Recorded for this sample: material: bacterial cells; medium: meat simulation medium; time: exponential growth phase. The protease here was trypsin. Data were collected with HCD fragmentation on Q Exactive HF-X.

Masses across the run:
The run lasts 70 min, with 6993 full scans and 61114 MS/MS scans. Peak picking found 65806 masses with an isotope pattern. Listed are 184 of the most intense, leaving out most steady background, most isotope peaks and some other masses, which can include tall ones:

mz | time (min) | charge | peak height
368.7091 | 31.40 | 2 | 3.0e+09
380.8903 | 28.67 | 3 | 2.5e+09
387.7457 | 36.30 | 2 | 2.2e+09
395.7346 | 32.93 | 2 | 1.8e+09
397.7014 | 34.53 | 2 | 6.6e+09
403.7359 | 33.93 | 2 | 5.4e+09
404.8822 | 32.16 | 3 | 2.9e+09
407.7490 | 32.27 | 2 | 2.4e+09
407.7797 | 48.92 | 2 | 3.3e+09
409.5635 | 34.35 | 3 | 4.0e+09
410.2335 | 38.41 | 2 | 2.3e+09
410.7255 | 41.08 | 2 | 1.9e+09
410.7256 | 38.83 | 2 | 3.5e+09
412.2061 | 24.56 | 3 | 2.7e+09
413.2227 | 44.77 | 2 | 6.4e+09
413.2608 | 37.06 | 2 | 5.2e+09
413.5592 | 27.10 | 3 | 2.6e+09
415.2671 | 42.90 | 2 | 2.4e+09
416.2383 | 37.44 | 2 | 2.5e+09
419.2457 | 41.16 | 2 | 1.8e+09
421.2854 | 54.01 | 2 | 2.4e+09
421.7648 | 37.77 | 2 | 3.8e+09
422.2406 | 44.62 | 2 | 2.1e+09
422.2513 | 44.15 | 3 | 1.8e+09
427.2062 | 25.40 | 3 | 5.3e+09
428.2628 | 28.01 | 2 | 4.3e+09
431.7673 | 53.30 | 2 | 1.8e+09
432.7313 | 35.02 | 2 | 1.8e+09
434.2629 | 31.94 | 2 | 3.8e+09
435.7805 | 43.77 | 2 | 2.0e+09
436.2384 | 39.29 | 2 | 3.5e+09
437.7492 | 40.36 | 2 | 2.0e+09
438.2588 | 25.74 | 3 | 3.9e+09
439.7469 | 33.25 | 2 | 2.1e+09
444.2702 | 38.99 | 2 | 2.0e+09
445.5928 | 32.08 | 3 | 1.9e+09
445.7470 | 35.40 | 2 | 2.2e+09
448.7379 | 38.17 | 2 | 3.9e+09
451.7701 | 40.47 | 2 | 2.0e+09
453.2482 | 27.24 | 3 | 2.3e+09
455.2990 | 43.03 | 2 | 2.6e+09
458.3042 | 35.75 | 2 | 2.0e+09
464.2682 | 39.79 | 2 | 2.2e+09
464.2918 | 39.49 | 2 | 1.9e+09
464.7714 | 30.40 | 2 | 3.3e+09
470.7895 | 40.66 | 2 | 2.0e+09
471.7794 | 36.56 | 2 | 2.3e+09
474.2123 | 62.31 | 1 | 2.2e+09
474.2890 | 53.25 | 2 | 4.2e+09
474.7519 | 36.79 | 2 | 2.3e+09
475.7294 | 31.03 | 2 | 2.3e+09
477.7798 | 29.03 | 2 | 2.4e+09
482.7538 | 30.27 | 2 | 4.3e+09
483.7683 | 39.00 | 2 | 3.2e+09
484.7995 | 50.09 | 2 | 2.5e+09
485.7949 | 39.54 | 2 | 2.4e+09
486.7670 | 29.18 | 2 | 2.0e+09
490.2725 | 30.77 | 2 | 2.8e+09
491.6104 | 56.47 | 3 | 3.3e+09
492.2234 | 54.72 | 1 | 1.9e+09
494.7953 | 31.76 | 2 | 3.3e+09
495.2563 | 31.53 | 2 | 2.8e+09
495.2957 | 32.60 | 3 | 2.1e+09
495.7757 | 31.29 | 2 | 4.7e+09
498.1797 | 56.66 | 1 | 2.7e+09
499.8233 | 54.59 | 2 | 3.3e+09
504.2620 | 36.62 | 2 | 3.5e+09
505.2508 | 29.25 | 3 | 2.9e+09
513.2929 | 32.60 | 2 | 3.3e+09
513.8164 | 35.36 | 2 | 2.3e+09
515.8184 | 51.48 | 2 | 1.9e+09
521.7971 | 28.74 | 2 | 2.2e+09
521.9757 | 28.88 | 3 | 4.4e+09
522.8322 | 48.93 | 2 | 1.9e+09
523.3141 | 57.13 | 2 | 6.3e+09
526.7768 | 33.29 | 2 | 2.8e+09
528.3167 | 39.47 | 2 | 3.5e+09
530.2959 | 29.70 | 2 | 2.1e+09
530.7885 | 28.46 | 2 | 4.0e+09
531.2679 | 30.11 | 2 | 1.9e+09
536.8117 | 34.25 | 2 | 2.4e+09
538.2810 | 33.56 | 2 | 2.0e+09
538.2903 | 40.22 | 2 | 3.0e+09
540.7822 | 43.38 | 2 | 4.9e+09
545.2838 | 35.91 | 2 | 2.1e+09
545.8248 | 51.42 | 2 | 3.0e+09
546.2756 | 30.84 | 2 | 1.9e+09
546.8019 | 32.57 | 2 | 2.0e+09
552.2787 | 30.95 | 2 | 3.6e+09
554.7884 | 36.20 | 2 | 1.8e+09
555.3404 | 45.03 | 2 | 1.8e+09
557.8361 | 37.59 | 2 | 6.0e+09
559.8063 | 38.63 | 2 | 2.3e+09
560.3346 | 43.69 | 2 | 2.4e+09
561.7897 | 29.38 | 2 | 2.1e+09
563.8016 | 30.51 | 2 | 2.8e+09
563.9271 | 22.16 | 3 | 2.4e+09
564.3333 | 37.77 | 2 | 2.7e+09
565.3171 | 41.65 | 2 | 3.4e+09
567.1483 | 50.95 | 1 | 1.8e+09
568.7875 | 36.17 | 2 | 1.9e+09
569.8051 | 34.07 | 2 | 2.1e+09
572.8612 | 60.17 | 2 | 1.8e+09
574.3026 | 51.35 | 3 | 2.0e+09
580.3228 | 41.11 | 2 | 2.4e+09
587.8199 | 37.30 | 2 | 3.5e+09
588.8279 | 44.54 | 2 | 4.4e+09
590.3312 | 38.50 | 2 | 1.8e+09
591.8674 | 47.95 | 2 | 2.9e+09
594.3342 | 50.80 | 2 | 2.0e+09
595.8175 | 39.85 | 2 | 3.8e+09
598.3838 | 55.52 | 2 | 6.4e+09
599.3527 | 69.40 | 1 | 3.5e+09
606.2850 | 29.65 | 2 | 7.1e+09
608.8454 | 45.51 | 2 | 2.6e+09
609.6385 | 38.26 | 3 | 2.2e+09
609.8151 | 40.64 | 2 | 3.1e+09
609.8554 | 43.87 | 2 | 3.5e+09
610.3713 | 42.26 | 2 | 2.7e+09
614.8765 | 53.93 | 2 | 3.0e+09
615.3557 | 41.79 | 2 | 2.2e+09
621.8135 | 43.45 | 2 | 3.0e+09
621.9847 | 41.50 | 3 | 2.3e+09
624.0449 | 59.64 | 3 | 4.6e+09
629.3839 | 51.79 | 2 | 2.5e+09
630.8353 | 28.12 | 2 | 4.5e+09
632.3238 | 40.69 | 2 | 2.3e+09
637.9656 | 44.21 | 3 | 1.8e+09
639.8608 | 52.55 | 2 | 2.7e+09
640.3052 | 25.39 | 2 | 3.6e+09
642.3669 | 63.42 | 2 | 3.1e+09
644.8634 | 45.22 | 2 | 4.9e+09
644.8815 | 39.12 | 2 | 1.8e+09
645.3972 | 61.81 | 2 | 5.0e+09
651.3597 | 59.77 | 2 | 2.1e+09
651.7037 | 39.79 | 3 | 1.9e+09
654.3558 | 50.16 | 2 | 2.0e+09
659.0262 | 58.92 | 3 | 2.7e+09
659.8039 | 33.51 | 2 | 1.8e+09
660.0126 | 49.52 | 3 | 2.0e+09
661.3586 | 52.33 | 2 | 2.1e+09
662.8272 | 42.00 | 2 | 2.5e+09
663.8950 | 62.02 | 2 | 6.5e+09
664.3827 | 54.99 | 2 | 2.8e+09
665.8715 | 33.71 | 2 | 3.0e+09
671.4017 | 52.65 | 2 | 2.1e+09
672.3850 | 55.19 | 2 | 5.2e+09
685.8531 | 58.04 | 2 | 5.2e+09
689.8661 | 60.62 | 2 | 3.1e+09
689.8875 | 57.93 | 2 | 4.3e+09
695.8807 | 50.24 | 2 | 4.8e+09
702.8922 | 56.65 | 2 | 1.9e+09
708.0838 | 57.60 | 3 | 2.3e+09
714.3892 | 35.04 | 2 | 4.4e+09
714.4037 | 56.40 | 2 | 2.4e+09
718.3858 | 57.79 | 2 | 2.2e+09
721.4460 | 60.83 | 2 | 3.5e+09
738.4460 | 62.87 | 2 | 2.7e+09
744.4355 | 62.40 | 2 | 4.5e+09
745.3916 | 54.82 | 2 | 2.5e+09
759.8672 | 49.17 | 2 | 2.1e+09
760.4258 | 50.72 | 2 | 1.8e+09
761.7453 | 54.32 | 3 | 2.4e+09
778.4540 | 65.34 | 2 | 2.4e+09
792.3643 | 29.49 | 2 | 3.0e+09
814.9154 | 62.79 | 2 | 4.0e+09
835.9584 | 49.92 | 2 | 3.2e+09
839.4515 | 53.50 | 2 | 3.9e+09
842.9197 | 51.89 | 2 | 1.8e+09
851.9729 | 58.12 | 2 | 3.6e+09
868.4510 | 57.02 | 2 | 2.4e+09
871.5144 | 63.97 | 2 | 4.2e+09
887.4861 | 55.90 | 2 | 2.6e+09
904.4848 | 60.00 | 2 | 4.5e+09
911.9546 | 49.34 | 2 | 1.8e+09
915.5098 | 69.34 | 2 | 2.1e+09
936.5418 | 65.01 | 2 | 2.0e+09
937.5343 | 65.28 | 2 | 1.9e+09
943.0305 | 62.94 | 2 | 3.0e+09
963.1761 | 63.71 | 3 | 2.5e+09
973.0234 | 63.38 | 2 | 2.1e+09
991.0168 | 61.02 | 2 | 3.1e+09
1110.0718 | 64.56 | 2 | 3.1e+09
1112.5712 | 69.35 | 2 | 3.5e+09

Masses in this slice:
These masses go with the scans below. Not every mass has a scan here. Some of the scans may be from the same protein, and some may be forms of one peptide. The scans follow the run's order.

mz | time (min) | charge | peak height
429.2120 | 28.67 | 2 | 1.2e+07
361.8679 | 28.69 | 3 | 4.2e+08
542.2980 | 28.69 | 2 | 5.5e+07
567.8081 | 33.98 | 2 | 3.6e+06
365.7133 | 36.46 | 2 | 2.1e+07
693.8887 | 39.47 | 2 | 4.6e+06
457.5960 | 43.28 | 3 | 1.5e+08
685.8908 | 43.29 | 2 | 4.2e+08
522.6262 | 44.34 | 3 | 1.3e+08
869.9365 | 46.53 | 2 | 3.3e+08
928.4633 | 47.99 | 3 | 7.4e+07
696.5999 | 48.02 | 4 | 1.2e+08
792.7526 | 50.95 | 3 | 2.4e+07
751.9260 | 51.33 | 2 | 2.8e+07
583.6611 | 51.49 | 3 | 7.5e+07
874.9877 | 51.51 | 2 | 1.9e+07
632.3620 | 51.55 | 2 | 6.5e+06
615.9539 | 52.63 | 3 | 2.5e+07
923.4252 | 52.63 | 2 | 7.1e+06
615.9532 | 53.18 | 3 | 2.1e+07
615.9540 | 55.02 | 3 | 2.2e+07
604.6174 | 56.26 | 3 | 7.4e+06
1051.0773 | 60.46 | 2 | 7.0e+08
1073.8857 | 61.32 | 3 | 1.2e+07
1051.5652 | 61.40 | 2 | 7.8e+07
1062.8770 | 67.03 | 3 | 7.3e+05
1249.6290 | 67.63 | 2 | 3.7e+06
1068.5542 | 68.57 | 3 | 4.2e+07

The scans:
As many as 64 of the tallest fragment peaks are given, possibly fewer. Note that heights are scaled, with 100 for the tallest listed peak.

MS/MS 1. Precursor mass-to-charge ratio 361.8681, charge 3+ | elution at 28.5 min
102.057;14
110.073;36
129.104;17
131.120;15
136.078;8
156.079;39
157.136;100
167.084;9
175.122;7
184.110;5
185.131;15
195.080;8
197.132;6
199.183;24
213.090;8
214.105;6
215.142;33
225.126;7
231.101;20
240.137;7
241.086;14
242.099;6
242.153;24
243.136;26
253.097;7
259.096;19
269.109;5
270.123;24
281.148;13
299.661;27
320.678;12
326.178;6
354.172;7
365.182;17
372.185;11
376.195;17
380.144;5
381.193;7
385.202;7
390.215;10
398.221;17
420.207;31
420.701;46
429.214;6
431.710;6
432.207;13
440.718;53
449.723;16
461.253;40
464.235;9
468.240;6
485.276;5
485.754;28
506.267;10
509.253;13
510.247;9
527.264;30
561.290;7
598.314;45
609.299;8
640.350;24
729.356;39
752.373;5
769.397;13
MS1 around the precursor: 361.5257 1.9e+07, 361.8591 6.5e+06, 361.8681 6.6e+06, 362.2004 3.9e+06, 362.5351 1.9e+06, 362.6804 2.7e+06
Peak annotations: 175.122 y1, 390.215 y3, 461.253 y4, 598.314 y5, 299.661 y5++, 729.356 y6, 365.182 y6++, 429.214 y7++, 485.754 y8++, 420.207 y7-H2O++, 420.701 y7-NH3++, 199.183 a2, 110.073 imm(H)
Peptide call: ILQMHANTR [0.99]
Source protein: Elongation factor G (fusA, A0A2R7ZU98)
Likely also present: ALEEIEKNH (3+), giving 156.079 y1, 185.131 b2, 270.123 y2, 398.221 y3, 527.264 y4, 640.350 y5, 769.397 y6

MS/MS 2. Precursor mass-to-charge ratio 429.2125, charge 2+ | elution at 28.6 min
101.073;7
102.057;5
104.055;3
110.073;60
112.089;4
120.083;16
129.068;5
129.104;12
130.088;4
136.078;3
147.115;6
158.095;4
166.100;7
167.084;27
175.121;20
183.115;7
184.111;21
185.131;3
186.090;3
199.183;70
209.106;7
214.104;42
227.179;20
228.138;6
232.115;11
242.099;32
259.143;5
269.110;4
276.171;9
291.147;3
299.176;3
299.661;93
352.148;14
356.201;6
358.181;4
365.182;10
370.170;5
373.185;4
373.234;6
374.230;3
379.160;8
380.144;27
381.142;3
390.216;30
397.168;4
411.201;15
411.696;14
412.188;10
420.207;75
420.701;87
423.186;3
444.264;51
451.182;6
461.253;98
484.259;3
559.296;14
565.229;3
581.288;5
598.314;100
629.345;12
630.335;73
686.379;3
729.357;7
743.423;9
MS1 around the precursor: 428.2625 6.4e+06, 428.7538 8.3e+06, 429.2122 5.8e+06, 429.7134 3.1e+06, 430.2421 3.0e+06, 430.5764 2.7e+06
Against scan 1, the neutral mass is about 226.17 Da lighter. The two peak together, so the shorter may have broken off the longer in the ion source. Shared peaks include scan 1's y1, y3, y4, y5, y5++, y6 and y6++.
Peak annotations: 175.121 y1, 276.171 y2, 390.216 y3, 461.253 y4, 598.314 y5, 299.661 y5++, 729.357 y6, 365.182 y6++, 397.168 b3, 158.095 y1-NH3, 259.143 y2-NH3, 373.185 y3-NH3, 581.288 y5-NH3, 291.147 y5-NH3++, 242.099 b2-H2O, 379.160 b3-H2O, 380.144 b3-NH3, 451.182 b4-NH3, 565.229 b5-NH3, 101.073 a1, 232.115 a2, 420.207 precursor-H2O++, 420.701 precursor-NH3++, 186.090 internal AN, 209.106 internal HA, 269.110 internal MH, 104.055 imm(M), 110.073 imm(H), 112.089 imm(R-NH3)
Peptide call: QMHANTR [0.99]
Source protein: Elongation factor G (fusA, A0A2R7ZU98)

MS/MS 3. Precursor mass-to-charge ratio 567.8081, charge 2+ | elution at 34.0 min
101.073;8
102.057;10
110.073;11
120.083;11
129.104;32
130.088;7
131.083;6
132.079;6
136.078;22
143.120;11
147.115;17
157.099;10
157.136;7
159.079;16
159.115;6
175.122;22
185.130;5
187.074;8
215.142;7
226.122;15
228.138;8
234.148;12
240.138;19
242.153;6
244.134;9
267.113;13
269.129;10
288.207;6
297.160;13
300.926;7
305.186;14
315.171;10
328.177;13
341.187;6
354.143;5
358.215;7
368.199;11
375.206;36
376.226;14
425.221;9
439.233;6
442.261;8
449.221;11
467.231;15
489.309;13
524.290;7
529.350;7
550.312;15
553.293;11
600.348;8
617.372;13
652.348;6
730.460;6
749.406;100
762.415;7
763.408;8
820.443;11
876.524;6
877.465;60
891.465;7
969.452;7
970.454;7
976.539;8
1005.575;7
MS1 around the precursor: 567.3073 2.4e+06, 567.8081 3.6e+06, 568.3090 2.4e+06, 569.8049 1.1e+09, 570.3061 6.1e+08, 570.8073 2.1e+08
Peak annotations: 175.122 y1, 425.221 y3, 524.290 y4, 652.348 y5, 749.406 y6, 375.206 y6++, 820.443 y7, 877.465 y8, 439.233 y8++, 976.539 y9, 159.079 b2, 315.171 b4, 240.138 b3-H2O, 297.160 b4-H2O, 368.199 b5-H2O, 131.083 a2, 129.104 internal VG-CO, 157.099 internal VG, 226.122 internal PQ, 228.138 internal QV, 244.134 internal SVG, 101.073 imm(Q), 136.078 imm(Y)
Peptide call: ASVGAPQVSYR [0.99]
Source protein: Elongation factor G (fusA, A0A2R7ZU98)

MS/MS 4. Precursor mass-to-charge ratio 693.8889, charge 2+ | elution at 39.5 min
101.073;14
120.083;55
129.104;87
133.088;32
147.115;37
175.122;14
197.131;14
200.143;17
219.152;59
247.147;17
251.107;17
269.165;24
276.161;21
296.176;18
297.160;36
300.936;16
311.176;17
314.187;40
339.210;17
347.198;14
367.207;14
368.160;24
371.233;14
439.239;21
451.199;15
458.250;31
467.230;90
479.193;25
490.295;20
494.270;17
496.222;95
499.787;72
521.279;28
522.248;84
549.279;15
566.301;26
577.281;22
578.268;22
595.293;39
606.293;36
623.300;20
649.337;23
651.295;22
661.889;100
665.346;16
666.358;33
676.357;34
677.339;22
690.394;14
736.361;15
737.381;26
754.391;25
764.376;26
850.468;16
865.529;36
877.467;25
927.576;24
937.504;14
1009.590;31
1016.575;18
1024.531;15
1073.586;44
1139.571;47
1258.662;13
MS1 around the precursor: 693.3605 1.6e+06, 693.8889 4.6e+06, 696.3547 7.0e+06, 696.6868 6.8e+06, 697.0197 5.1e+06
Peak annotations: 147.115 y1, 522.248 y4, 651.295 y5, 764.376 y6, 877.467 y7, 439.239 y7++, 1073.586 y9, 1258.662 y11, 200.143 b2, 314.187 b3, 865.529 b8, 129.104 y1-H2O, 458.250 y4-CH4SO, 1009.590 y9-CH4SO, 296.176 b3-H2O, 297.160 b3-NH3, 661.889 precursor-CH4SO++, 311.176 internal NPV
Peptide call: KANPVILEPM(+15.99)MK [0.55]; else KANPVILEPMM(+15.99)K [0.40]
Positional isomers that this scan does not fully resolve.
Source protein: Elongation factor G (fusA, A0A2R7ZU98)

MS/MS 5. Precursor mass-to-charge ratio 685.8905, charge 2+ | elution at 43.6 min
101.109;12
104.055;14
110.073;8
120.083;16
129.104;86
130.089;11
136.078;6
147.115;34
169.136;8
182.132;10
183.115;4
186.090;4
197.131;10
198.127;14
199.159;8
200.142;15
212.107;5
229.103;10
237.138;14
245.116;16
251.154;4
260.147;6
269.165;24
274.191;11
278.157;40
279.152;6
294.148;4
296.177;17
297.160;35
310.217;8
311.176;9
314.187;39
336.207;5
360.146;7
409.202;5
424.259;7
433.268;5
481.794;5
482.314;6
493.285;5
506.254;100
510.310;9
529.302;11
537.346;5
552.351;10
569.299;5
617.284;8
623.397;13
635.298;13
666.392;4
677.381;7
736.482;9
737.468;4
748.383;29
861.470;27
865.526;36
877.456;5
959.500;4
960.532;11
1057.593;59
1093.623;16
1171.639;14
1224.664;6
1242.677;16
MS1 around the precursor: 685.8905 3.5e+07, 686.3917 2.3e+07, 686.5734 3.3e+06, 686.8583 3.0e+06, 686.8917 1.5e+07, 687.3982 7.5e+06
Peak annotations: 147.115 y1, 278.157 y2, 409.202 y3, 506.254 y4, 635.298 y5, 748.383 y6, 861.470 y7, 960.532 y8, 1057.593 y9, 529.302 y9++, 1171.639 y10, 1242.677 y11, 200.142 b2, 314.187 b3, 510.310 b5, 623.397 b6, 736.482 b7, 865.526 b8, 433.268 b8++, 481.794 b9++, 1093.623 b10, 1224.664 b11, 129.104 y1-H2O, 130.089 y1-NH3, 260.147 y2-H2O, 617.284 y5-H2O, 182.132 b2-H2O, 183.115 b2-NH3, 296.177 b3-H2O, 297.160 b3-NH3, 493.285 b5-NH3, 424.259 b8-H2O++, 101.109 a1, 482.314 a5, 677.381 precursor-NH3++, 169.136 internal PV-CO, 186.090 internal AN, 197.131 internal PV, 212.107 internal NP, 229.103 internal PM, 310.217 internal PVI, 311.176 internal NPV, 360.146 internal PMM, 552.351 internal PVILE, 104.055 imm(M)
Peptide call: KANPVILEPMMK [0.99]
Source protein: Elongation factor G (fusA, A0A2R7ZU98)

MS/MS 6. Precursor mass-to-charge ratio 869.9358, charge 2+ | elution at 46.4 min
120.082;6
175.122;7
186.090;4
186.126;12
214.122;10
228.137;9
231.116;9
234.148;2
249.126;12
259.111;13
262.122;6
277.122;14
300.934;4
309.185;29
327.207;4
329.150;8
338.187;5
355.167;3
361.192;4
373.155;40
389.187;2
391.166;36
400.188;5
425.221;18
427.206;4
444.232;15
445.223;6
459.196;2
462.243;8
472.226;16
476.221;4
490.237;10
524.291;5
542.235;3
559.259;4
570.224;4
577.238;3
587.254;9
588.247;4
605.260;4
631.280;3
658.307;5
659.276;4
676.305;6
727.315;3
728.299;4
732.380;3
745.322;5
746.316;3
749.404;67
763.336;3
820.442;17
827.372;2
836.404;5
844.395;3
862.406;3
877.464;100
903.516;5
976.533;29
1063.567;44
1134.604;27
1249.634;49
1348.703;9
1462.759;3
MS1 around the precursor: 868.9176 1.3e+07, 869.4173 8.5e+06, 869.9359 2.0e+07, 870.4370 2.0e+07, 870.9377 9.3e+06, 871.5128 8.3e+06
Relative to scan 3, this peptide measures about 604.26 Da heavier. Shared peaks include that scan's y1, y3, y4, y6, y7, y8 and y9. Moved by the same mass: scan 3's b2 to 763.336 (b7 here).
Peak annotations: 175.122 y1, 338.187 y2, 425.221 y3, 524.291 y4, 749.404 y6, 820.442 y7, 877.464 y8, 976.533 y9, 1063.567 y10, 1134.604 y11, 1249.634 y12, 1348.703 y13, 1462.759 y14, 277.122 b2, 391.166 b3, 490.237 b4, 605.260 b5, 676.305 b6, 763.336 b7, 862.406 b8, 732.380 y6-NH3, 259.111 b2-H2O, 373.155 b3-H2O, 472.226 b4-H2O, 587.254 b5-H2O, 659.276 b6-NH3, 745.322 b7-H2O, 746.316 b7-NH3, 844.395 b8-H2O, 249.126 a2, 462.243 a4, 186.126 internal NV-CO, 214.122 internal NV, 228.137 internal QV, 262.122 internal FN, 329.150 internal NVD, 361.192 internal FNV, 400.188 internal NVDA, 476.221 internal FNVD, 120.082 imm(F)
Peptide call: EFNVDASVGAPQVSYR [0.99]
Source protein: Elongation factor G (fusA, A0A2R7ZU98)

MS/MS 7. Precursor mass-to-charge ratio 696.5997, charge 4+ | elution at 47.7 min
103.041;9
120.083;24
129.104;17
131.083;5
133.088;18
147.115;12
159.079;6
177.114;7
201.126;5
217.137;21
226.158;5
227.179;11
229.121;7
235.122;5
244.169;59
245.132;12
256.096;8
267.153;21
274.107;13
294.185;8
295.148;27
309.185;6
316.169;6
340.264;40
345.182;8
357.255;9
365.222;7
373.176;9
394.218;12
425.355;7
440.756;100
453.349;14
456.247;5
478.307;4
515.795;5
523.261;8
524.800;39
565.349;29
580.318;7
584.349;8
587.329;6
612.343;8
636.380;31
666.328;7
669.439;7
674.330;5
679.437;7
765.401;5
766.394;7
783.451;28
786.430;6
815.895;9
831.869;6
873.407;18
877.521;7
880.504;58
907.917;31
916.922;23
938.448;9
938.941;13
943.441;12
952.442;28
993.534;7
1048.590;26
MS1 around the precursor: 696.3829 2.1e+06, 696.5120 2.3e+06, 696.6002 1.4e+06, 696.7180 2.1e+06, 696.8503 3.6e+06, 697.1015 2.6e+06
Peak annotations: 147.115 y1, 294.185 y2, 365.222 y3, 478.307 y4, 636.380 y6, 783.451 y7, 880.504 y8, 440.756 y8++, 159.079 b2, 274.107 b3, 373.176 b4, 674.330 b12++, 815.895 b15++, 873.407 b16++, 916.922 b17++, 952.442 b18++, 129.104 y1-H2O, 256.096 b3-H2O, 907.917 b17-H2O++, 943.441 b18-H2O++, 131.083 a2, 345.182 a4, 201.126 internal SL, 217.137 internal PF-CO, 245.132 internal PF, 316.169 internal APF, 587.329 internal PFASLA, 120.083 imm(F)
Peptide call: GTDVKTEEETTRPADDSAPFASLAFK [0.99]
Source protein: Elongation factor G (fusA, A0A2R7ZU98)

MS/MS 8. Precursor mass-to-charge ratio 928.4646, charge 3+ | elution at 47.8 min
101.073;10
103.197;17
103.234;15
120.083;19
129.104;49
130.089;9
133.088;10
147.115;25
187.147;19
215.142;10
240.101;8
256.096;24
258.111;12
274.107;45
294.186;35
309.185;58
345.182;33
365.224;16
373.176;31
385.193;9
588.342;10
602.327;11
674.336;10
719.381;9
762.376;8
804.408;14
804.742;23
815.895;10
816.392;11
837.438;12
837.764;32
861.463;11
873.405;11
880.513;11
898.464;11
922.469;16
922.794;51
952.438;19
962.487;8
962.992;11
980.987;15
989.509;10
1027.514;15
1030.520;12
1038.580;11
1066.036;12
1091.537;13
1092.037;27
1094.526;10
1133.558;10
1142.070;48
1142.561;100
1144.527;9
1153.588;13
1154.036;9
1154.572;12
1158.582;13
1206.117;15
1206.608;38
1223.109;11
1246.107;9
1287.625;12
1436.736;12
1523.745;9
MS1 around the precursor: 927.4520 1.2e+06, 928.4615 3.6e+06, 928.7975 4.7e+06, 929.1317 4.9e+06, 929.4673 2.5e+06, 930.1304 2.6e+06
Same neutral mass as scan 7, in a different charge state and at about the same time. Shared peaks include scan 7's b12++, b15++, b16++, b18++, y1, y2, y3 and y8.
Peak annotations: 147.115 y1, 294.186 y2, 365.224 y3, 880.513 y8, 1038.580 y10, 1153.588 y11, 1436.736 y14, 962.487 y18++, 1091.537 y20++, 1142.070 y21++, 1206.117 y22++, 274.107 b3, 373.176 b4, 602.327 b6, 674.336 b12++, 815.895 b15++, 873.405 b16++, 952.438 b18++, 129.104 y1-H2O, 130.089 y1-NH3, 1133.558 y21-NH3++, 256.096 b3-H2O, 1144.527 b22-H2O++, 345.182 a4, 922.469 precursor-H2O+++, 922.794 precursor-NH3+++, 120.083 imm(F), 816.392 b15++ M+1, 962.992 y18++ M+1, 1092.037 y20++ M+1, 1142.561 y21++ M+1, 1206.608 y22++ M+1
Peptide call: GTDVKTEEETTRPADDSAPFASLAFK [0.90]
Source protein: Elongation factor G (fusA, A0A2R7ZU98)

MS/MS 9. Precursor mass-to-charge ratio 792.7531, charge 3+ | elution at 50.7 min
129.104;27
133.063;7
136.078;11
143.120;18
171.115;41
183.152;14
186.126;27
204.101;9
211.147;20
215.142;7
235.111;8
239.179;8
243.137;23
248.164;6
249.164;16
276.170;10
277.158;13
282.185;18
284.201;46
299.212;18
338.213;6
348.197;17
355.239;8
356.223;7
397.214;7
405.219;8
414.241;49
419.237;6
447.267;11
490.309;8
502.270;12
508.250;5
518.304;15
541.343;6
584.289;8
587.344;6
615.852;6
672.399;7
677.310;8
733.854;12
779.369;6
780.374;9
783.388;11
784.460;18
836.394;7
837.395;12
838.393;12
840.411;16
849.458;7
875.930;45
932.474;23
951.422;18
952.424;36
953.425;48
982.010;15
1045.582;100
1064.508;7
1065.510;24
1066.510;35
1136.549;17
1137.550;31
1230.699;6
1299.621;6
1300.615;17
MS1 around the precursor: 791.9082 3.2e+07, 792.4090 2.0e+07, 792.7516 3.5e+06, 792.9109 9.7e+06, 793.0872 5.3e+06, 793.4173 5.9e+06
Peak annotations: 133.063 y1, 204.101 y2, 414.241 y4, 677.310 b13++, 733.854 b14++, 783.388 b15++, 840.411 b16++, 875.930 b17++, 932.474 b18++, 982.010 b19++, 397.214 y4-NH3
Peptide call: GRVEGMEAHGNSQIVNAIVPLAN [0.90]
Source protein: Elongation factor G (fusA, A0A2R7ZU98)

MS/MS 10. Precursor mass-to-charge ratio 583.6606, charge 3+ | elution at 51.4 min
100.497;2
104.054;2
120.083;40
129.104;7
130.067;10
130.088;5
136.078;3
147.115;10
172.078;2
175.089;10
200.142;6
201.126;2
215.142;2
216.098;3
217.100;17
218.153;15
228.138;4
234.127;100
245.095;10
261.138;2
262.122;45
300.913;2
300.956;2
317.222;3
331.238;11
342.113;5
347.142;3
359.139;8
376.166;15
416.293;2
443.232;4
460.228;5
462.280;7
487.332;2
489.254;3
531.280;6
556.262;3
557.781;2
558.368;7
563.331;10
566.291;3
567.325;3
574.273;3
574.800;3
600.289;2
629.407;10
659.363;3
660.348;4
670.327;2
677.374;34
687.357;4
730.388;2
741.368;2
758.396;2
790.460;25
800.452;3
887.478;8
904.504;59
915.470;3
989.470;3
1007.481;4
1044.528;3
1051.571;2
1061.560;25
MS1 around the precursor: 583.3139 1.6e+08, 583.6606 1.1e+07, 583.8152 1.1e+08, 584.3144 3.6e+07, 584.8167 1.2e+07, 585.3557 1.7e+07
Peak annotations: 147.115 y1, 317.222 y3, 416.293 y4, 487.332 y5, 558.368 y6, 629.407 y7, 1007.481 b9, 129.104 y1-H2O, 130.088 y1-NH3, 567.325 b5-H2O, 730.388 b6-H2O, 989.470 b9-H2O, 215.142 a2, 136.078 imm(Y)
Peptide call: EIDKVYSGDIAAAVGLK [0.90]
Source protein: Elongation factor G (fusA, A0A2R7ZU98)

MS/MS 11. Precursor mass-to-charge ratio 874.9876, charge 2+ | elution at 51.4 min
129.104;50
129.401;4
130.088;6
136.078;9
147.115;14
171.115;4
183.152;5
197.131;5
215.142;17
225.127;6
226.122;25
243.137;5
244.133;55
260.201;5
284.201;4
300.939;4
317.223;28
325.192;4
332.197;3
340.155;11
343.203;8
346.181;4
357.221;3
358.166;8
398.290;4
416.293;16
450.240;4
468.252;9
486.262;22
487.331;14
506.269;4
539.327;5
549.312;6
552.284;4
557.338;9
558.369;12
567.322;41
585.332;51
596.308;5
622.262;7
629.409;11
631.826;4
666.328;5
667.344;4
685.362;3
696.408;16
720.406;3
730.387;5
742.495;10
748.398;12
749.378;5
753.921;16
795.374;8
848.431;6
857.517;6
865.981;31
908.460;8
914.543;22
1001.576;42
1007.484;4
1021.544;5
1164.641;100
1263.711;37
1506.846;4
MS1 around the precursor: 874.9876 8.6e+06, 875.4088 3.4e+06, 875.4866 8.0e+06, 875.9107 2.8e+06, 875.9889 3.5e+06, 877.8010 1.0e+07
Same neutral mass as scan 10, at another charge and at about the same time. The peaks in common include that scan's b9, y1, y3, y4, y5, y6 and y7.
Peak annotations: 147.115 y1, 260.201 y2, 317.223 y3, 416.293 y4, 487.331 y5, 558.369 y6, 629.409 y7, 742.495 y8, 857.517 y9, 914.543 y10, 1001.576 y11, 1164.641 y12, 1263.711 y13, 696.408 y14++, 1506.846 y15, 753.921 y15++, 243.137 b2, 358.166 b3, 486.262 b4, 585.332 b5, 748.398 b6, 1007.484 b9, 596.308 b11++, 631.826 b12++, 667.344 b13++, 129.104 y1-H2O, 130.088 y1-NH3, 225.127 b2-H2O, 340.155 b3-H2O, 468.252 b4-H2O, 567.322 b5-H2O, 730.387 b6-H2O, 215.142 a2, 557.338 a5, 720.406 a6, 865.981 precursor-H2O++, 171.115 internal AV, 244.133 internal DK, 343.203 internal DKV, 506.269 internal DKVY, 136.078 imm(Y)
Peptide call: EIDKVYSGDIAAAVGLK [0.99]
Source protein: Elongation factor G (fusA, A0A2R7ZU98)

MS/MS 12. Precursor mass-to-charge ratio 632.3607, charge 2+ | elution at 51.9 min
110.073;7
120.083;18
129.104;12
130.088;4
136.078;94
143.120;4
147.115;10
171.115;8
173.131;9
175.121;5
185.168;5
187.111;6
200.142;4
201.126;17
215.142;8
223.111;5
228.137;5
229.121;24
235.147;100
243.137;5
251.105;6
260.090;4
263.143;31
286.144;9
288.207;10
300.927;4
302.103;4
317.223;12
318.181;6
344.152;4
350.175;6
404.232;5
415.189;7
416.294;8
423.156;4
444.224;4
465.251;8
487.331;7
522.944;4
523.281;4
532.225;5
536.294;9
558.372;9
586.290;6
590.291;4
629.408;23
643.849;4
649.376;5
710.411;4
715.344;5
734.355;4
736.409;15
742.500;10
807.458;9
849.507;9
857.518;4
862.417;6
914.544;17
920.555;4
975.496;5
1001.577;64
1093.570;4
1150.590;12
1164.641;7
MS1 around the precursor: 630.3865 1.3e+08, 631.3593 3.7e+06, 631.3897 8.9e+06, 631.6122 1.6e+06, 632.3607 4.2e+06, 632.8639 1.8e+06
Relative to scan 10, this peptide measures about 485.25 Da lighter. Recurring here: scan 10's y1, y3, y4, y5, y6 and y7.
Peak annotations: 147.115 y1, 317.223 y3, 416.294 y4, 487.331 y5, 558.372 y6, 629.408 y7, 857.518 y9, 914.544 y10, 1001.577 y11, 1164.641 y12, 263.143 b2, 350.175 b3, 129.104 y1-H2O, 130.088 y1-NH3, 235.147 a2, 143.120 internal AV-CO, 171.115 internal AV, 201.126 internal DI-CO, 223.111 internal YS-CO, 228.137 internal AVG, 229.121 internal DI, 251.105 internal YS, 260.090 internal SGD, 286.144 internal GDI, 423.156 internal YSGD, 136.078 imm(Y)
Peptide call: VYSGDIAAAVGLK [0.99]
Source protein: Elongation factor G (fusA, A0A2R7ZU98)

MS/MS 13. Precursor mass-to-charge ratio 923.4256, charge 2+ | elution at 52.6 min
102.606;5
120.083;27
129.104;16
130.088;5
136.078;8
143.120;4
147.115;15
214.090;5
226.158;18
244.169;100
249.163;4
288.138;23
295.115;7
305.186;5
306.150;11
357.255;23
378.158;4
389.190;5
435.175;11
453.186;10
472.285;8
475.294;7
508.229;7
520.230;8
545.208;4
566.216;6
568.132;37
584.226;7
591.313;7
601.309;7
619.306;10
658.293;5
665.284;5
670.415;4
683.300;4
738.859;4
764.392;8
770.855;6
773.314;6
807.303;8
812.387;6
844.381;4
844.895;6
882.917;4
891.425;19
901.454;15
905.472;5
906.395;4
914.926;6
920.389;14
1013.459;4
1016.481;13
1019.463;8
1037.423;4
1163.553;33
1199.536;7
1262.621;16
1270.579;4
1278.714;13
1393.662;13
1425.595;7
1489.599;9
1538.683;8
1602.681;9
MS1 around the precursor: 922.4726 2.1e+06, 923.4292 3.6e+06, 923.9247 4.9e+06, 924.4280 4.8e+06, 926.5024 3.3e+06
Peak annotations: 147.115 y1, 244.169 y2, 357.255 y3, 472.285 y4, 764.392 y6, 901.454 y7, 1016.481 y8, 1163.553 y9, 1262.621 y10, 1393.662 y11, 770.855 y12++, 844.381 y13++, 306.150 b3, 453.186 b4, 584.226 b5, 683.300 b6, 1489.599 b12, 1602.681 b13, 129.104 y1-H2O, 130.088 y1-NH3, 226.158 y2-H2O, 738.859 y12-CH4SO++, 812.387 y13-CH4SO++, 288.138 b3-H2O, 389.190 b4-CH4SO, 435.175 b4-H2O, 520.230 b5-CH4SO, 566.216 b5-H2O, 665.284 b6-H2O, 1425.595 b12-CH4SO, 1538.683 b13-CH4SO, 891.425 precursor-CH4SO++, 295.115 internal FM(+15.99), 378.158 internal M(+15.99)MV, 545.208 internal DHYE, 120.083 imm(F), 136.078 imm(Y)
Peptide call: GTFM(+15.99)MVFDHYEDLPK [0.99]
Source protein: Elongation factor G (fusA, A0A2R7ZU98)

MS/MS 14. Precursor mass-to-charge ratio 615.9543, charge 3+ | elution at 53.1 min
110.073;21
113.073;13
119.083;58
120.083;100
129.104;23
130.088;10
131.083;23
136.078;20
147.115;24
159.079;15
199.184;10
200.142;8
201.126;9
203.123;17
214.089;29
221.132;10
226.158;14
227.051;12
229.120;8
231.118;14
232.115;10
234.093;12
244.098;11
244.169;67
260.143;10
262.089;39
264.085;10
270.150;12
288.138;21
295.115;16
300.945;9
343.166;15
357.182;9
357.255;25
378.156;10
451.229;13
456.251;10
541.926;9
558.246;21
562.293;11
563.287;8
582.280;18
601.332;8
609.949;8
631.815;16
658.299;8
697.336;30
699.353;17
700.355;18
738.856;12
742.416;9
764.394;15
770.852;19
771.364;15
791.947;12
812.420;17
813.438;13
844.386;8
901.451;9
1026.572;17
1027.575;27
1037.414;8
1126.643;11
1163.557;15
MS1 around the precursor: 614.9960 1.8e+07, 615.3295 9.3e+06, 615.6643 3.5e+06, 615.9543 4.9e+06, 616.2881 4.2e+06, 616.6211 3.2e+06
The same neutral mass as scan 13, at another charge. Shared peaks include scan 13's y1, y2, y3, y6, y7, y9, y12++ and y13++.
Peak annotations: 147.115 y1, 244.169 y2, 357.255 y3, 601.332 y5, 764.394 y6, 901.451 y7, 451.229 y7++, 1163.557 y9, 582.280 y9++, 631.815 y10++, 697.336 y11++, 770.852 y12++, 844.386 y13++, 159.079 b2, 129.104 y1-H2O, 130.088 y1-NH3, 226.158 y2-H2O, 738.856 y12-CH4SO++, 288.138 b3-H2O, 131.083 a2, 609.949 precursor-H2O+++, 201.126 internal DL-CO, 203.123 internal MV-CO, 229.120 internal DL, 231.118 internal MV, 295.115 internal FM(+15.99), 378.156 internal M(+15.99)MV, 110.073 imm(H), 120.083 imm(F), 136.078 imm(Y)
Peptide call: GTFM(+15.99)MVFDHYEDLPK [0.95]; else GTFMM(+15.99)VFDHYEDLPK [0.05]
Positional isomers that this scan does not fully resolve.
Source protein: Elongation factor G (fusA, A0A2R7ZU98)

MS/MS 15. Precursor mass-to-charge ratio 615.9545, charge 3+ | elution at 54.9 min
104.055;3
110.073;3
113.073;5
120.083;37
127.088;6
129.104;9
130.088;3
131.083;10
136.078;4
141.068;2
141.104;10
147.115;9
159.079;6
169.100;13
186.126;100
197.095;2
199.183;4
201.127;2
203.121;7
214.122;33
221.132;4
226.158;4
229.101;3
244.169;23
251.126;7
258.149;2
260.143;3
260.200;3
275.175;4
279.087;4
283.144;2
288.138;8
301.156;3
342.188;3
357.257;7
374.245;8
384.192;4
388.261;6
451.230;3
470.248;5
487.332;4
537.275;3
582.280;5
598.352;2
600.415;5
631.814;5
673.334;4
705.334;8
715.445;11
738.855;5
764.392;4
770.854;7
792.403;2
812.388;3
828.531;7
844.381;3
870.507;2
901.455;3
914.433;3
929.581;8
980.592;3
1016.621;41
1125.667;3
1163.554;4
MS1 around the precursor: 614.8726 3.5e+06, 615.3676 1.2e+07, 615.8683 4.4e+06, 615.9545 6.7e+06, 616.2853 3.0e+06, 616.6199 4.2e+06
The same precursor as scan 14, but 2 min later. A modification may sit on another residue here, which would move the fragments between the two sites. Recurring here: that scan's y3, y6, y7, y7++, y9, y9++, y10++ and y12++.
Peak annotations: 147.115 y1, 244.169 y2, 357.257 y3, 764.392 y6, 901.455 y7, 451.230 y7++, 1163.554 y9, 582.280 y9++, 631.814 y10++, 705.334 y11++, 770.854 y12++, 159.079 b2, 129.104 y1-H2O, 130.088 y1-NH3, 226.158 y2-H2O, 673.334 y11-CH4SO++, 738.855 y12-CH4SO++, 141.068 b2-H2O, 288.138 b3-H2O, 131.083 a2, 104.055 imm(M), 110.073 imm(H), 120.083 imm(F), 136.078 imm(Y)
Peptide call: GTFMM(+15.99)VFDHYEDLPK [0.95]; else GTFM(+15.99)MVFDHYEDLPK [0.05]
Positional isomers that this scan does not fully resolve.
Source protein: Elongation factor G (fusA, A0A2R7ZU98)

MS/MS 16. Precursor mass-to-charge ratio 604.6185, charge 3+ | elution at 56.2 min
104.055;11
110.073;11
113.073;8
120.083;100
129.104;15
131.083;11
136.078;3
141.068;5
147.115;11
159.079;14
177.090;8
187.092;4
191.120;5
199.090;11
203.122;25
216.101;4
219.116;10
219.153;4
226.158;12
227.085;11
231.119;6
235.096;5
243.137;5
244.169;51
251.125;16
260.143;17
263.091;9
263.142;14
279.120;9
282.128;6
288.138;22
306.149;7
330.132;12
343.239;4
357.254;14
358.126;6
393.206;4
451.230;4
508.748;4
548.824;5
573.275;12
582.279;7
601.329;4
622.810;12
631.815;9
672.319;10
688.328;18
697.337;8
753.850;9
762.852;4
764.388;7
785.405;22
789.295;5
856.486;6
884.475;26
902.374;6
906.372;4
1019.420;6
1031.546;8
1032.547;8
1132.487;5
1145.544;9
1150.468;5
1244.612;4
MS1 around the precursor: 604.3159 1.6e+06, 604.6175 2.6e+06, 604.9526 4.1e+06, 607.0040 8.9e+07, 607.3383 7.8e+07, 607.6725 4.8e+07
Against scan 13, this peptide measures about 34.00 Da lighter. The peaks in common include that scan's b3, y1, y2, y3 and y6. Moved by the same mass, divided by the ion's charge: scan 13's y12++ to 753.850.
Peak annotations: 147.115 y1, 244.169 y2, 357.254 y3, 601.329 y5, 764.388 y6, 451.230 y7++, 1145.544 y9, 573.275 y9++, 1244.612 y10, 622.810 y10++, 688.328 y11++, 753.850 y12++, 159.079 b2, 306.149 b3, 129.104 y1-H2O, 226.158 y2-H2O, 141.068 b2-H2O, 288.138 b3-H2O, 131.083 a2, 203.122 internal MV-CO, 231.119 internal MV, 235.096 internal MM-CO, 251.125 internal FM-CO, 263.091 internal MM, 279.120 internal FM, 104.055 imm(M), 110.073 imm(H), 120.083 imm(F), 136.078 imm(Y)
Peptide call: GTFMMVFD(-18.01)HYEDLPK [0.80]
Source protein: Elongation factor G (fusA, A0A2R7ZU98), if the peptide is right

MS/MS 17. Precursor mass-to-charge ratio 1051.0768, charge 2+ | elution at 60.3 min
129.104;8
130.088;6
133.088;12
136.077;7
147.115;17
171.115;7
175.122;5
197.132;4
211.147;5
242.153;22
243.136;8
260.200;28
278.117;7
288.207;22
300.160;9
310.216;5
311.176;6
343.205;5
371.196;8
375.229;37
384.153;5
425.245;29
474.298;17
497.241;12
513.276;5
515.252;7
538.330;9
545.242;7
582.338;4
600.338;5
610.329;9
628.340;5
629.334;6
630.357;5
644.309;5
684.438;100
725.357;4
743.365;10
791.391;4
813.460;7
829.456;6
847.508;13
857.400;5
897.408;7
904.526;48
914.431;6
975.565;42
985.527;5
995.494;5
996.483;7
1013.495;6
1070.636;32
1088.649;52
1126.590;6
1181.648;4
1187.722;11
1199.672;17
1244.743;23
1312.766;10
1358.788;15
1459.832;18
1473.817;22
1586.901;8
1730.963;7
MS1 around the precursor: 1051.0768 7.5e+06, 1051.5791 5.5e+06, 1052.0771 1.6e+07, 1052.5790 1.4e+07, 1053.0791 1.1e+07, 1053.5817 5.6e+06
Peak annotations: 147.115 y1, 260.200 y2, 375.229 y3, 474.298 y4, 684.438 y6, 847.508 y7, 904.526 y8, 975.565 y9, 1088.649 y10, 1187.722 y11, 1244.743 y12, 1358.788 y13, 1473.817 y14, 1586.901 y15, 1730.963 y17, 242.153 b3, 371.196 b4, 515.252 b6, 628.340 b7, 743.365 b8, 914.431 b10, 1013.495 b11, 1126.590 b12, 129.104 y1-H2O, 130.088 y1-NH3, 1070.636 y10-H2O, 497.241 b6-H2O, 610.329 b7-H2O, 725.357 b8-H2O, 897.408 b10-NH3, 995.494 b11-H2O, 996.483 b11-NH3, 343.205 a4, 171.115 internal GL, 211.147 internal PL, 243.136 internal LE, 300.160 internal GLE, 310.216 internal PLV, 425.245 internal PLVD, 538.330 internal PLVDI, 136.077 imm(Y)
Peptide call: AGLEGSLDNGVLAGYPLVDIK [0.99]
Source protein: Elongation factor G (fusA, A0A2R7ZU98)

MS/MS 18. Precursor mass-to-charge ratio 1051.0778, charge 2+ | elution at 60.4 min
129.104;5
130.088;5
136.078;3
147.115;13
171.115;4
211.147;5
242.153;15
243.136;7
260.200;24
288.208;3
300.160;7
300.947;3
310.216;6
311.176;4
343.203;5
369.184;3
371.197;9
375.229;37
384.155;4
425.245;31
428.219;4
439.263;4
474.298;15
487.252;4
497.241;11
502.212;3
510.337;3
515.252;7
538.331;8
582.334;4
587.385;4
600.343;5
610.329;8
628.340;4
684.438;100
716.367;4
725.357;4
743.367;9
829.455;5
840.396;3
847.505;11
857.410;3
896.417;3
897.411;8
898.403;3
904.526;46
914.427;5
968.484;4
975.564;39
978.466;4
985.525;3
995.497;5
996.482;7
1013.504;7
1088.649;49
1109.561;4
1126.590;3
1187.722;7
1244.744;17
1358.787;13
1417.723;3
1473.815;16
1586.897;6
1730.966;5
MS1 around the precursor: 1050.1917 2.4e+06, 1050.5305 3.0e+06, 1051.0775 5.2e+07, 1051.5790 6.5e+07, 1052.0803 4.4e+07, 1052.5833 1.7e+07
The same precursor as scan 17 and at about the same time. Shared peaks include scan 17's y9, y10, y11, y12, y13, y14, y15 and y17.
Peak annotations: 147.115 y1, 260.200 y2, 375.229 y3, 474.298 y4, 587.385 y5, 684.438 y6, 847.505 y7, 904.526 y8, 975.564 y9, 1088.649 y10, 1187.722 y11, 1244.744 y12, 1358.787 y13, 1473.815 y14, 1586.897 y15, 1730.966 y17, 242.153 b3, 371.197 b4, 428.219 b5, 515.252 b6, 628.340 b7, 743.367 b8, 857.410 b9, 914.427 b10, 1013.504 b11, 1126.590 b12, 1417.723 b15, 129.104 y1-H2O, 130.088 y1-NH3, 497.241 b6-H2O, 610.329 b7-H2O, 725.357 b8-H2O, 896.417 b10-H2O, 897.411 b10-NH3, 995.497 b11-H2O, 996.482 b11-NH3, 1109.561 b12-NH3, 343.203 a4, 600.343 a7, 171.115 internal GL, 211.147 internal PL, 243.136 internal LE, 300.160 internal GLE, 310.216 internal PLV, 425.245 internal PLVD, 538.331 internal PLVDI, 136.078 imm(Y)
Peptide call: AGLEGSLDNGVLAGYPLVDIK [0.99]
Source protein: Elongation factor G (fusA, A0A2R7ZU98)

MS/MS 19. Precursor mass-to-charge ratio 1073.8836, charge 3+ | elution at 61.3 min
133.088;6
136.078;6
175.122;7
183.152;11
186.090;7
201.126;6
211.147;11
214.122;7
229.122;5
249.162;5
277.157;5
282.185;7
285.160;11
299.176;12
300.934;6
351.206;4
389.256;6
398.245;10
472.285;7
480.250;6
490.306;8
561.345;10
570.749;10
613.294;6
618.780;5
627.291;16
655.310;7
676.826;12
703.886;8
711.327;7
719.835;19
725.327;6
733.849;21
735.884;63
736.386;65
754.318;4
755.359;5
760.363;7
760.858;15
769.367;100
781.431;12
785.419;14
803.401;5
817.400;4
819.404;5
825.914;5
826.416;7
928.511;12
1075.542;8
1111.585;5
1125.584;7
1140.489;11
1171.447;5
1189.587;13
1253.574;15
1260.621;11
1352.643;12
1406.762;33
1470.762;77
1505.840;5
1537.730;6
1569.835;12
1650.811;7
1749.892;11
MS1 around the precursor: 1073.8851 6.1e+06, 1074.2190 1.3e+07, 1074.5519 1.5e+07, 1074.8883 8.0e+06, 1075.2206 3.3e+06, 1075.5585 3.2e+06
Peak annotations: 175.122 y1, 389.256 y3, 490.306 y4, 561.345 y5, 781.431 y7, 1075.542 y9, 1189.587 y10, 1260.621 y11, 1470.762 y13, 735.884 y13++, 1569.835 y14, 785.419 y14++, 229.122 b2, 1140.489 b11, 570.749 b11++, 1253.574 b12, 627.291 b12++, 1352.643 b13, 676.826 b13++, 733.849 b14++, 1537.730 b15, 769.367 b15++, 1650.811 b16, 825.914 b16++, 1749.892 b17, 1125.584 y10-CH4SO, 1406.762 y13-CH4SO, 703.886 y13-CH4SO++, 1505.840 y14-CH4SO, 618.780 b12-NH3++, 760.363 b15-H2O++, 760.858 b15-NH3++, 817.400 b16-NH3++, 201.126 a2, 183.152 internal PL-CO, 186.090 internal NA, 211.147 internal PL, 214.122 internal VN, 282.185 internal PLA, 285.160 internal VNA, 299.176 internal NAI, 398.245 internal IVNA, 136.078 imm(Y), 736.386 y13++ M+1, 826.416 b16++ M+1
Peptide call: VEGMEAHGNSQIVNAIVPLANM(+15.99)FGYATTLR [0.99]
Source protein: Elongation factor G (fusA, A0A2R7ZU98)

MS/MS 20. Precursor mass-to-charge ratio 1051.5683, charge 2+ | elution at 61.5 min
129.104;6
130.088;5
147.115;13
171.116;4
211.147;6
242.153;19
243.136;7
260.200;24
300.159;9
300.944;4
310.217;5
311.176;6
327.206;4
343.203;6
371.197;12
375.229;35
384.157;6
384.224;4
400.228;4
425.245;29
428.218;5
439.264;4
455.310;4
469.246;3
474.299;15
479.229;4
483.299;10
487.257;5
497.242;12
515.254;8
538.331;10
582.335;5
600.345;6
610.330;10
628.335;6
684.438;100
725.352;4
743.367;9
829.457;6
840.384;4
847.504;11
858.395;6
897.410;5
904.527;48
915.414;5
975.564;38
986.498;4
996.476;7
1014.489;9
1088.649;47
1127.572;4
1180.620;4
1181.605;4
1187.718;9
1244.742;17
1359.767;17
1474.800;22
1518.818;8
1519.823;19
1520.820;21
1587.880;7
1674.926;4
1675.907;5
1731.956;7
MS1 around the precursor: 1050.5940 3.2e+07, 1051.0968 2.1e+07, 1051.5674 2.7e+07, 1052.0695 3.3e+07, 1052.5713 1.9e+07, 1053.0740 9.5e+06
Against scan 18, this peptide measures about 0.98 Da heavier. Recurring here: that scan's y4, y6, y7, y8, y9, y10, y11 and y12. Moved by the same mass: that scan's b9 to 858.395, b10 to 915.414, b11 to 1014.489, b12 to 1127.572, y13 to 1359.767.
Peak annotations: 147.115 y1, 260.200 y2, 375.229 y3, 474.299 y4, 684.438 y6, 847.504 y7, 904.527 y8, 975.564 y9, 1088.649 y10, 1187.718 y11, 1244.742 y12, 1359.767 y13, 1474.800 y14, 1587.880 y15, 1674.926 y16, 242.153 b3, 371.197 b4, 428.218 b5, 515.254 b6, 628.335 b7, 743.367 b8, 858.395 b9, 915.414 b10, 1014.489 b11, 1127.572 b12, 129.104 y1-H2O, 130.088 y1-NH3, 829.457 y16-NH3++, 497.242 b6-H2O, 610.330 b7-H2O, 725.352 b8-H2O, 840.384 b9-H2O, 897.410 b10-H2O, 996.476 b11-H2O, 343.203 a4, 487.257 a6, 600.345 a7, 986.498 a11, 171.116 internal GL, 211.147 internal PL, 243.136 internal LE, 300.159 internal GLE, 310.217 internal PLV, 425.245 internal PLVD, 538.331 internal PLVDI
Peptide call: AGLEGSLDN(+0.98)GVLAGYPLVDIK [0.99]
Source protein: Elongation factor G (fusA, A0A2R7ZU98)

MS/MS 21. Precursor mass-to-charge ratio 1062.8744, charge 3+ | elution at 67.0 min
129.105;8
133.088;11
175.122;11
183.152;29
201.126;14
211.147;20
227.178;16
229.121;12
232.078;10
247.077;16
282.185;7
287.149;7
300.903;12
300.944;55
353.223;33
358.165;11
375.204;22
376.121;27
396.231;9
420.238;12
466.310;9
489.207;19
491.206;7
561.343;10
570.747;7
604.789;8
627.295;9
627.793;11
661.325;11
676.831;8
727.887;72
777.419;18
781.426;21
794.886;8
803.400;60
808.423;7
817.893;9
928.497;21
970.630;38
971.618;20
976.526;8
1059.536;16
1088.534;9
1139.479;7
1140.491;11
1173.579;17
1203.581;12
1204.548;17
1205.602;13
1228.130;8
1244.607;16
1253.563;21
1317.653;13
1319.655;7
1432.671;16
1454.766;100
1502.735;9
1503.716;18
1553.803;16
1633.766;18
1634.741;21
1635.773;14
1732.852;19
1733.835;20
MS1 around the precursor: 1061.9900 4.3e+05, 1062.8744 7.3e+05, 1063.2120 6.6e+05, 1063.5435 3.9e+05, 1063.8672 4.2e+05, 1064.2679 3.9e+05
Peak annotations: 175.122 y1, 561.343 y5, 781.426 y7, 928.497 y8, 1059.536 y9, 1173.579 y10, 1244.607 y11, 1454.766 y13, 727.887 y13++, 1553.803 y14, 777.419 y14++, 229.121 b2, 1140.491 b11, 570.747 b11++, 1253.563 b12, 627.295 b12++, 676.831 b13++, 1633.766 b16, 1732.852 b17, 1203.581 b23++, 201.126 a2, 282.185 internal PLA, 396.231 internal PLAN, 627.793 b12++ M+1
Peptide call: VEGMEAHGNSQIVN(-17.03)AIVPLANMFGYATTLR [0.40]
Source protein: Elongation factor G (fusA, A0A2R7ZU98), if the peptide is right

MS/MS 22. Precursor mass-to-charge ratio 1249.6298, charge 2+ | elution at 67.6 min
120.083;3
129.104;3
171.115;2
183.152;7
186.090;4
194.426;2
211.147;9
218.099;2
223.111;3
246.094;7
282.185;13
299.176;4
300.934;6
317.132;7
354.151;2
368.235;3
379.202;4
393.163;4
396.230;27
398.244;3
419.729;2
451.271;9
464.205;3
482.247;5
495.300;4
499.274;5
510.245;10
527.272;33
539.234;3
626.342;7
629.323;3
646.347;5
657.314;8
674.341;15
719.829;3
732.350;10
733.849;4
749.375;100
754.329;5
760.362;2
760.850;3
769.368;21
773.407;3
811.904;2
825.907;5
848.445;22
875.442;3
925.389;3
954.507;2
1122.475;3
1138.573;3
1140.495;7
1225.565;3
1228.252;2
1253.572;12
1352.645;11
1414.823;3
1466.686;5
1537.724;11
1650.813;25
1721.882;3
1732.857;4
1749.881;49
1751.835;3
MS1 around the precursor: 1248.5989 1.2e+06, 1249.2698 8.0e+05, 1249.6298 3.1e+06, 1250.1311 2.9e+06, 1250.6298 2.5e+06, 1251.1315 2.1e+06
Relative to scan 19, this peptide measures about 721.38 Da lighter. The peaks in common include that scan's b12, b13, b14++, b15, b15++, b16, b16++ and b17. Moved by the same mass: that scan's y9 to 354.151 (y3 here), y11 to 539.234 (y5 here), y13 to 749.375 (y7 here), y14 to 848.445 (y8 here).
Peak annotations: 223.111 y2, 354.151 y3, 539.234 y5, 749.375 y7, 848.445 y8, 754.329 b7, 925.389 b9, 1140.495 b11, 1253.572 b12, 1352.645 b13, 1466.686 b14, 733.849 b14++, 1537.724 b15, 769.368 b15++, 1650.813 b16, 825.907 b16++, 1749.881 b17, 875.442 b17++, 1138.573 b22++, 732.350 y7-NH3, 1122.475 b11-H2O, 760.362 b15-H2O++, 760.850 b15-NH3++, 1732.857 b17-NH3, 1721.882 a17, 183.152 internal PL-CO, 186.090 internal NA, 211.147 internal PL, 218.099 internal NM-CO, 246.094 internal NM, 282.185 internal PLA, 299.176 internal NAI, 317.132 internal ANM, 393.163 internal NMF, 396.230 internal PLAN, 398.244 internal IVNA, 464.205 internal ANMF, 527.272 internal PLANM, 674.341 internal PLANMF, 120.083 imm(F)
Peptide call: VEGMEAHGNSQIVNAIVPLANMFG [0.99]
Source protein: Elongation factor G (fusA, A0A2R7ZU98)

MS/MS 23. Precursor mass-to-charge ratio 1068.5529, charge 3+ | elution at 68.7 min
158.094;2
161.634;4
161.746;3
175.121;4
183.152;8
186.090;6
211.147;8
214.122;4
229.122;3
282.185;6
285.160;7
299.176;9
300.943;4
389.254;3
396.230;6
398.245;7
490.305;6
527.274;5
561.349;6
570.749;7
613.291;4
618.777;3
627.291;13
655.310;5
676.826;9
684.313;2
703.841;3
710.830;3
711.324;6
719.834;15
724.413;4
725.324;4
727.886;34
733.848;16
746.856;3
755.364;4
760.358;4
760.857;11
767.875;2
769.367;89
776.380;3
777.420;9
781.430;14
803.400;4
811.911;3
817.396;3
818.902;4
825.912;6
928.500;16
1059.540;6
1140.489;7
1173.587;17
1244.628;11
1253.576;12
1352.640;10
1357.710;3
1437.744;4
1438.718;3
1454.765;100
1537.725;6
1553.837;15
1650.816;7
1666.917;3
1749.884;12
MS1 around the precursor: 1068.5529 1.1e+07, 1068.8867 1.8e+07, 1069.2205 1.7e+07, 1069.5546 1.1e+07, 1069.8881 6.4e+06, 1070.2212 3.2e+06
Relative to scan 19, the neutral mass is about 15.99 Da lighter. Recurring here: scan 19's b15++, b16, b16++, b17, y1, y3, y4 and y7. Moved by the same mass, divided by the ion's charge: scan 19's y9 to 1059.540, y10 to 1173.587, y11 to 1244.628, y13 to 1454.765, y13++ to 727.886.
Peak annotations: 175.121 y1, 389.254 y3, 490.305 y4, 724.413 y6, 781.430 y7, 928.500 y8, 1059.540 y9, 1173.587 y10, 1244.628 y11, 1357.710 y12, 1454.765 y13, 727.886 y13++, 1553.837 y14, 777.420 y14++, 1666.917 y15, 229.122 b2, 1140.489 b11, 570.749 b11++, 1253.576 b12, 627.291 b12++, 1352.640 b13, 676.826 b13++, 733.848 b14++, 1537.725 b15, 769.367 b15++, 1650.816 b16, 825.912 b16++, 1749.884 b17, 158.094 y1-NH3, 1437.744 y13-NH3, 618.777 b12-NH3++, 760.358 b15-H2O++, 760.857 b15-NH3++, 817.396 b16-NH3++, 183.152 internal PL-CO, 186.090 internal NA, 211.147 internal PL, 214.122 internal VN, 282.185 internal PLA, 285.160 internal VNA, 299.176 internal NAI, 396.230 internal PLAN, 398.245 internal IVNA, 527.274 internal PLANM
Peptide call: VEGMEAHGNSQIVNAIVPLANMFGYATTLR [0.99]
Source protein: Elongation factor G (fusA, A0A2R7ZU98)

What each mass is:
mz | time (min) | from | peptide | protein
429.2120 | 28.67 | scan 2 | QMHANTR | fusA
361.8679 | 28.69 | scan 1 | ILQMHANTR | fusA
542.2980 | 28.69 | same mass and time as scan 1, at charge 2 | ILQMHANTR | fusA
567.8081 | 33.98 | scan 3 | ASVGAPQVSYR | fusA
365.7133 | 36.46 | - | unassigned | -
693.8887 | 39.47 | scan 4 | KANPVILEPM(+15.99)MK (site uncertain) | fusA
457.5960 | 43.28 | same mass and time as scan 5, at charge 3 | KANPVILEPMMK | fusA
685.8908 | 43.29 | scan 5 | KANPVILEPMMK | fusA
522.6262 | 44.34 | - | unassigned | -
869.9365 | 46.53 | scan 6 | EFNVDASVGAPQVSYR | fusA
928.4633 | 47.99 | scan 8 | GTDVKTEEETTRPADDSAPFASLAFK | fusA
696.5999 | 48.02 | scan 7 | GTDVKTEEETTRPADDSAPFASLAFK | fusA
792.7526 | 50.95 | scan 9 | GRVEGMEAHGNSQIVNAIVPLAN | fusA
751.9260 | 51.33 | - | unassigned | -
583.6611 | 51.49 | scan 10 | EIDKVYSGDIAAAVGLK | fusA
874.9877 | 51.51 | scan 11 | EIDKVYSGDIAAAVGLK | fusA
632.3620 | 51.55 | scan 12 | VYSGDIAAAVGLK | fusA
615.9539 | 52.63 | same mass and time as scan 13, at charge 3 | GTFM(+15.99)MVFDHYEDLPK | fusA
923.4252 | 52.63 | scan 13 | GTFM(+15.99)MVFDHYEDLPK | fusA
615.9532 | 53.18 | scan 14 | GTFM(+15.99)MVFDHYEDLPK (site uncertain) | fusA
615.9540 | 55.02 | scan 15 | GTFMM(+15.99)VFDHYEDLPK (site uncertain) | fusA
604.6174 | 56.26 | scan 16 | GTFMMVFD(-18.01)HYEDLPK (uncertain) | fusA, if the peptide is right
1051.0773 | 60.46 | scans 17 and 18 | AGLEGSLDNGVLAGYPLVDIK | fusA
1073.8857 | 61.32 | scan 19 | VEGMEAHGNSQIVNAIVPLANM(+15.99)FGYATTLR | fusA
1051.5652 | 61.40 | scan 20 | AGLEGSLDN(+0.98)GVLAGYPLVDIK | fusA
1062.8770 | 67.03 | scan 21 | VEGMEAHGNSQIVN(-17.03)AIVPLANMFGYATTLR (only a guess) | fusA, if the peptide is right
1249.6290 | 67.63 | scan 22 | VEGMEAHGNSQIVNAIVPLANMFG | fusA
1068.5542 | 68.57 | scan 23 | VEGMEAHGNSQIVNAIVPLANMFGYATTLR | fusA

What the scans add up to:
- Scans 1, 2, 3, 4, 5, 6, 7, 8, 9, 10, 11, 12, 13, 14, 15, 17, 18, 19, 20, 22 and 23: 13 peptides of Elongation factor G (fusA, A0A2R7ZU98). These scans cover residues 290-315, 355-363, 365-381, 468-483, 543-563, 595-606, 628-659 and 666-680 of its 693 residues. Scans 16 and 21 may belong here too.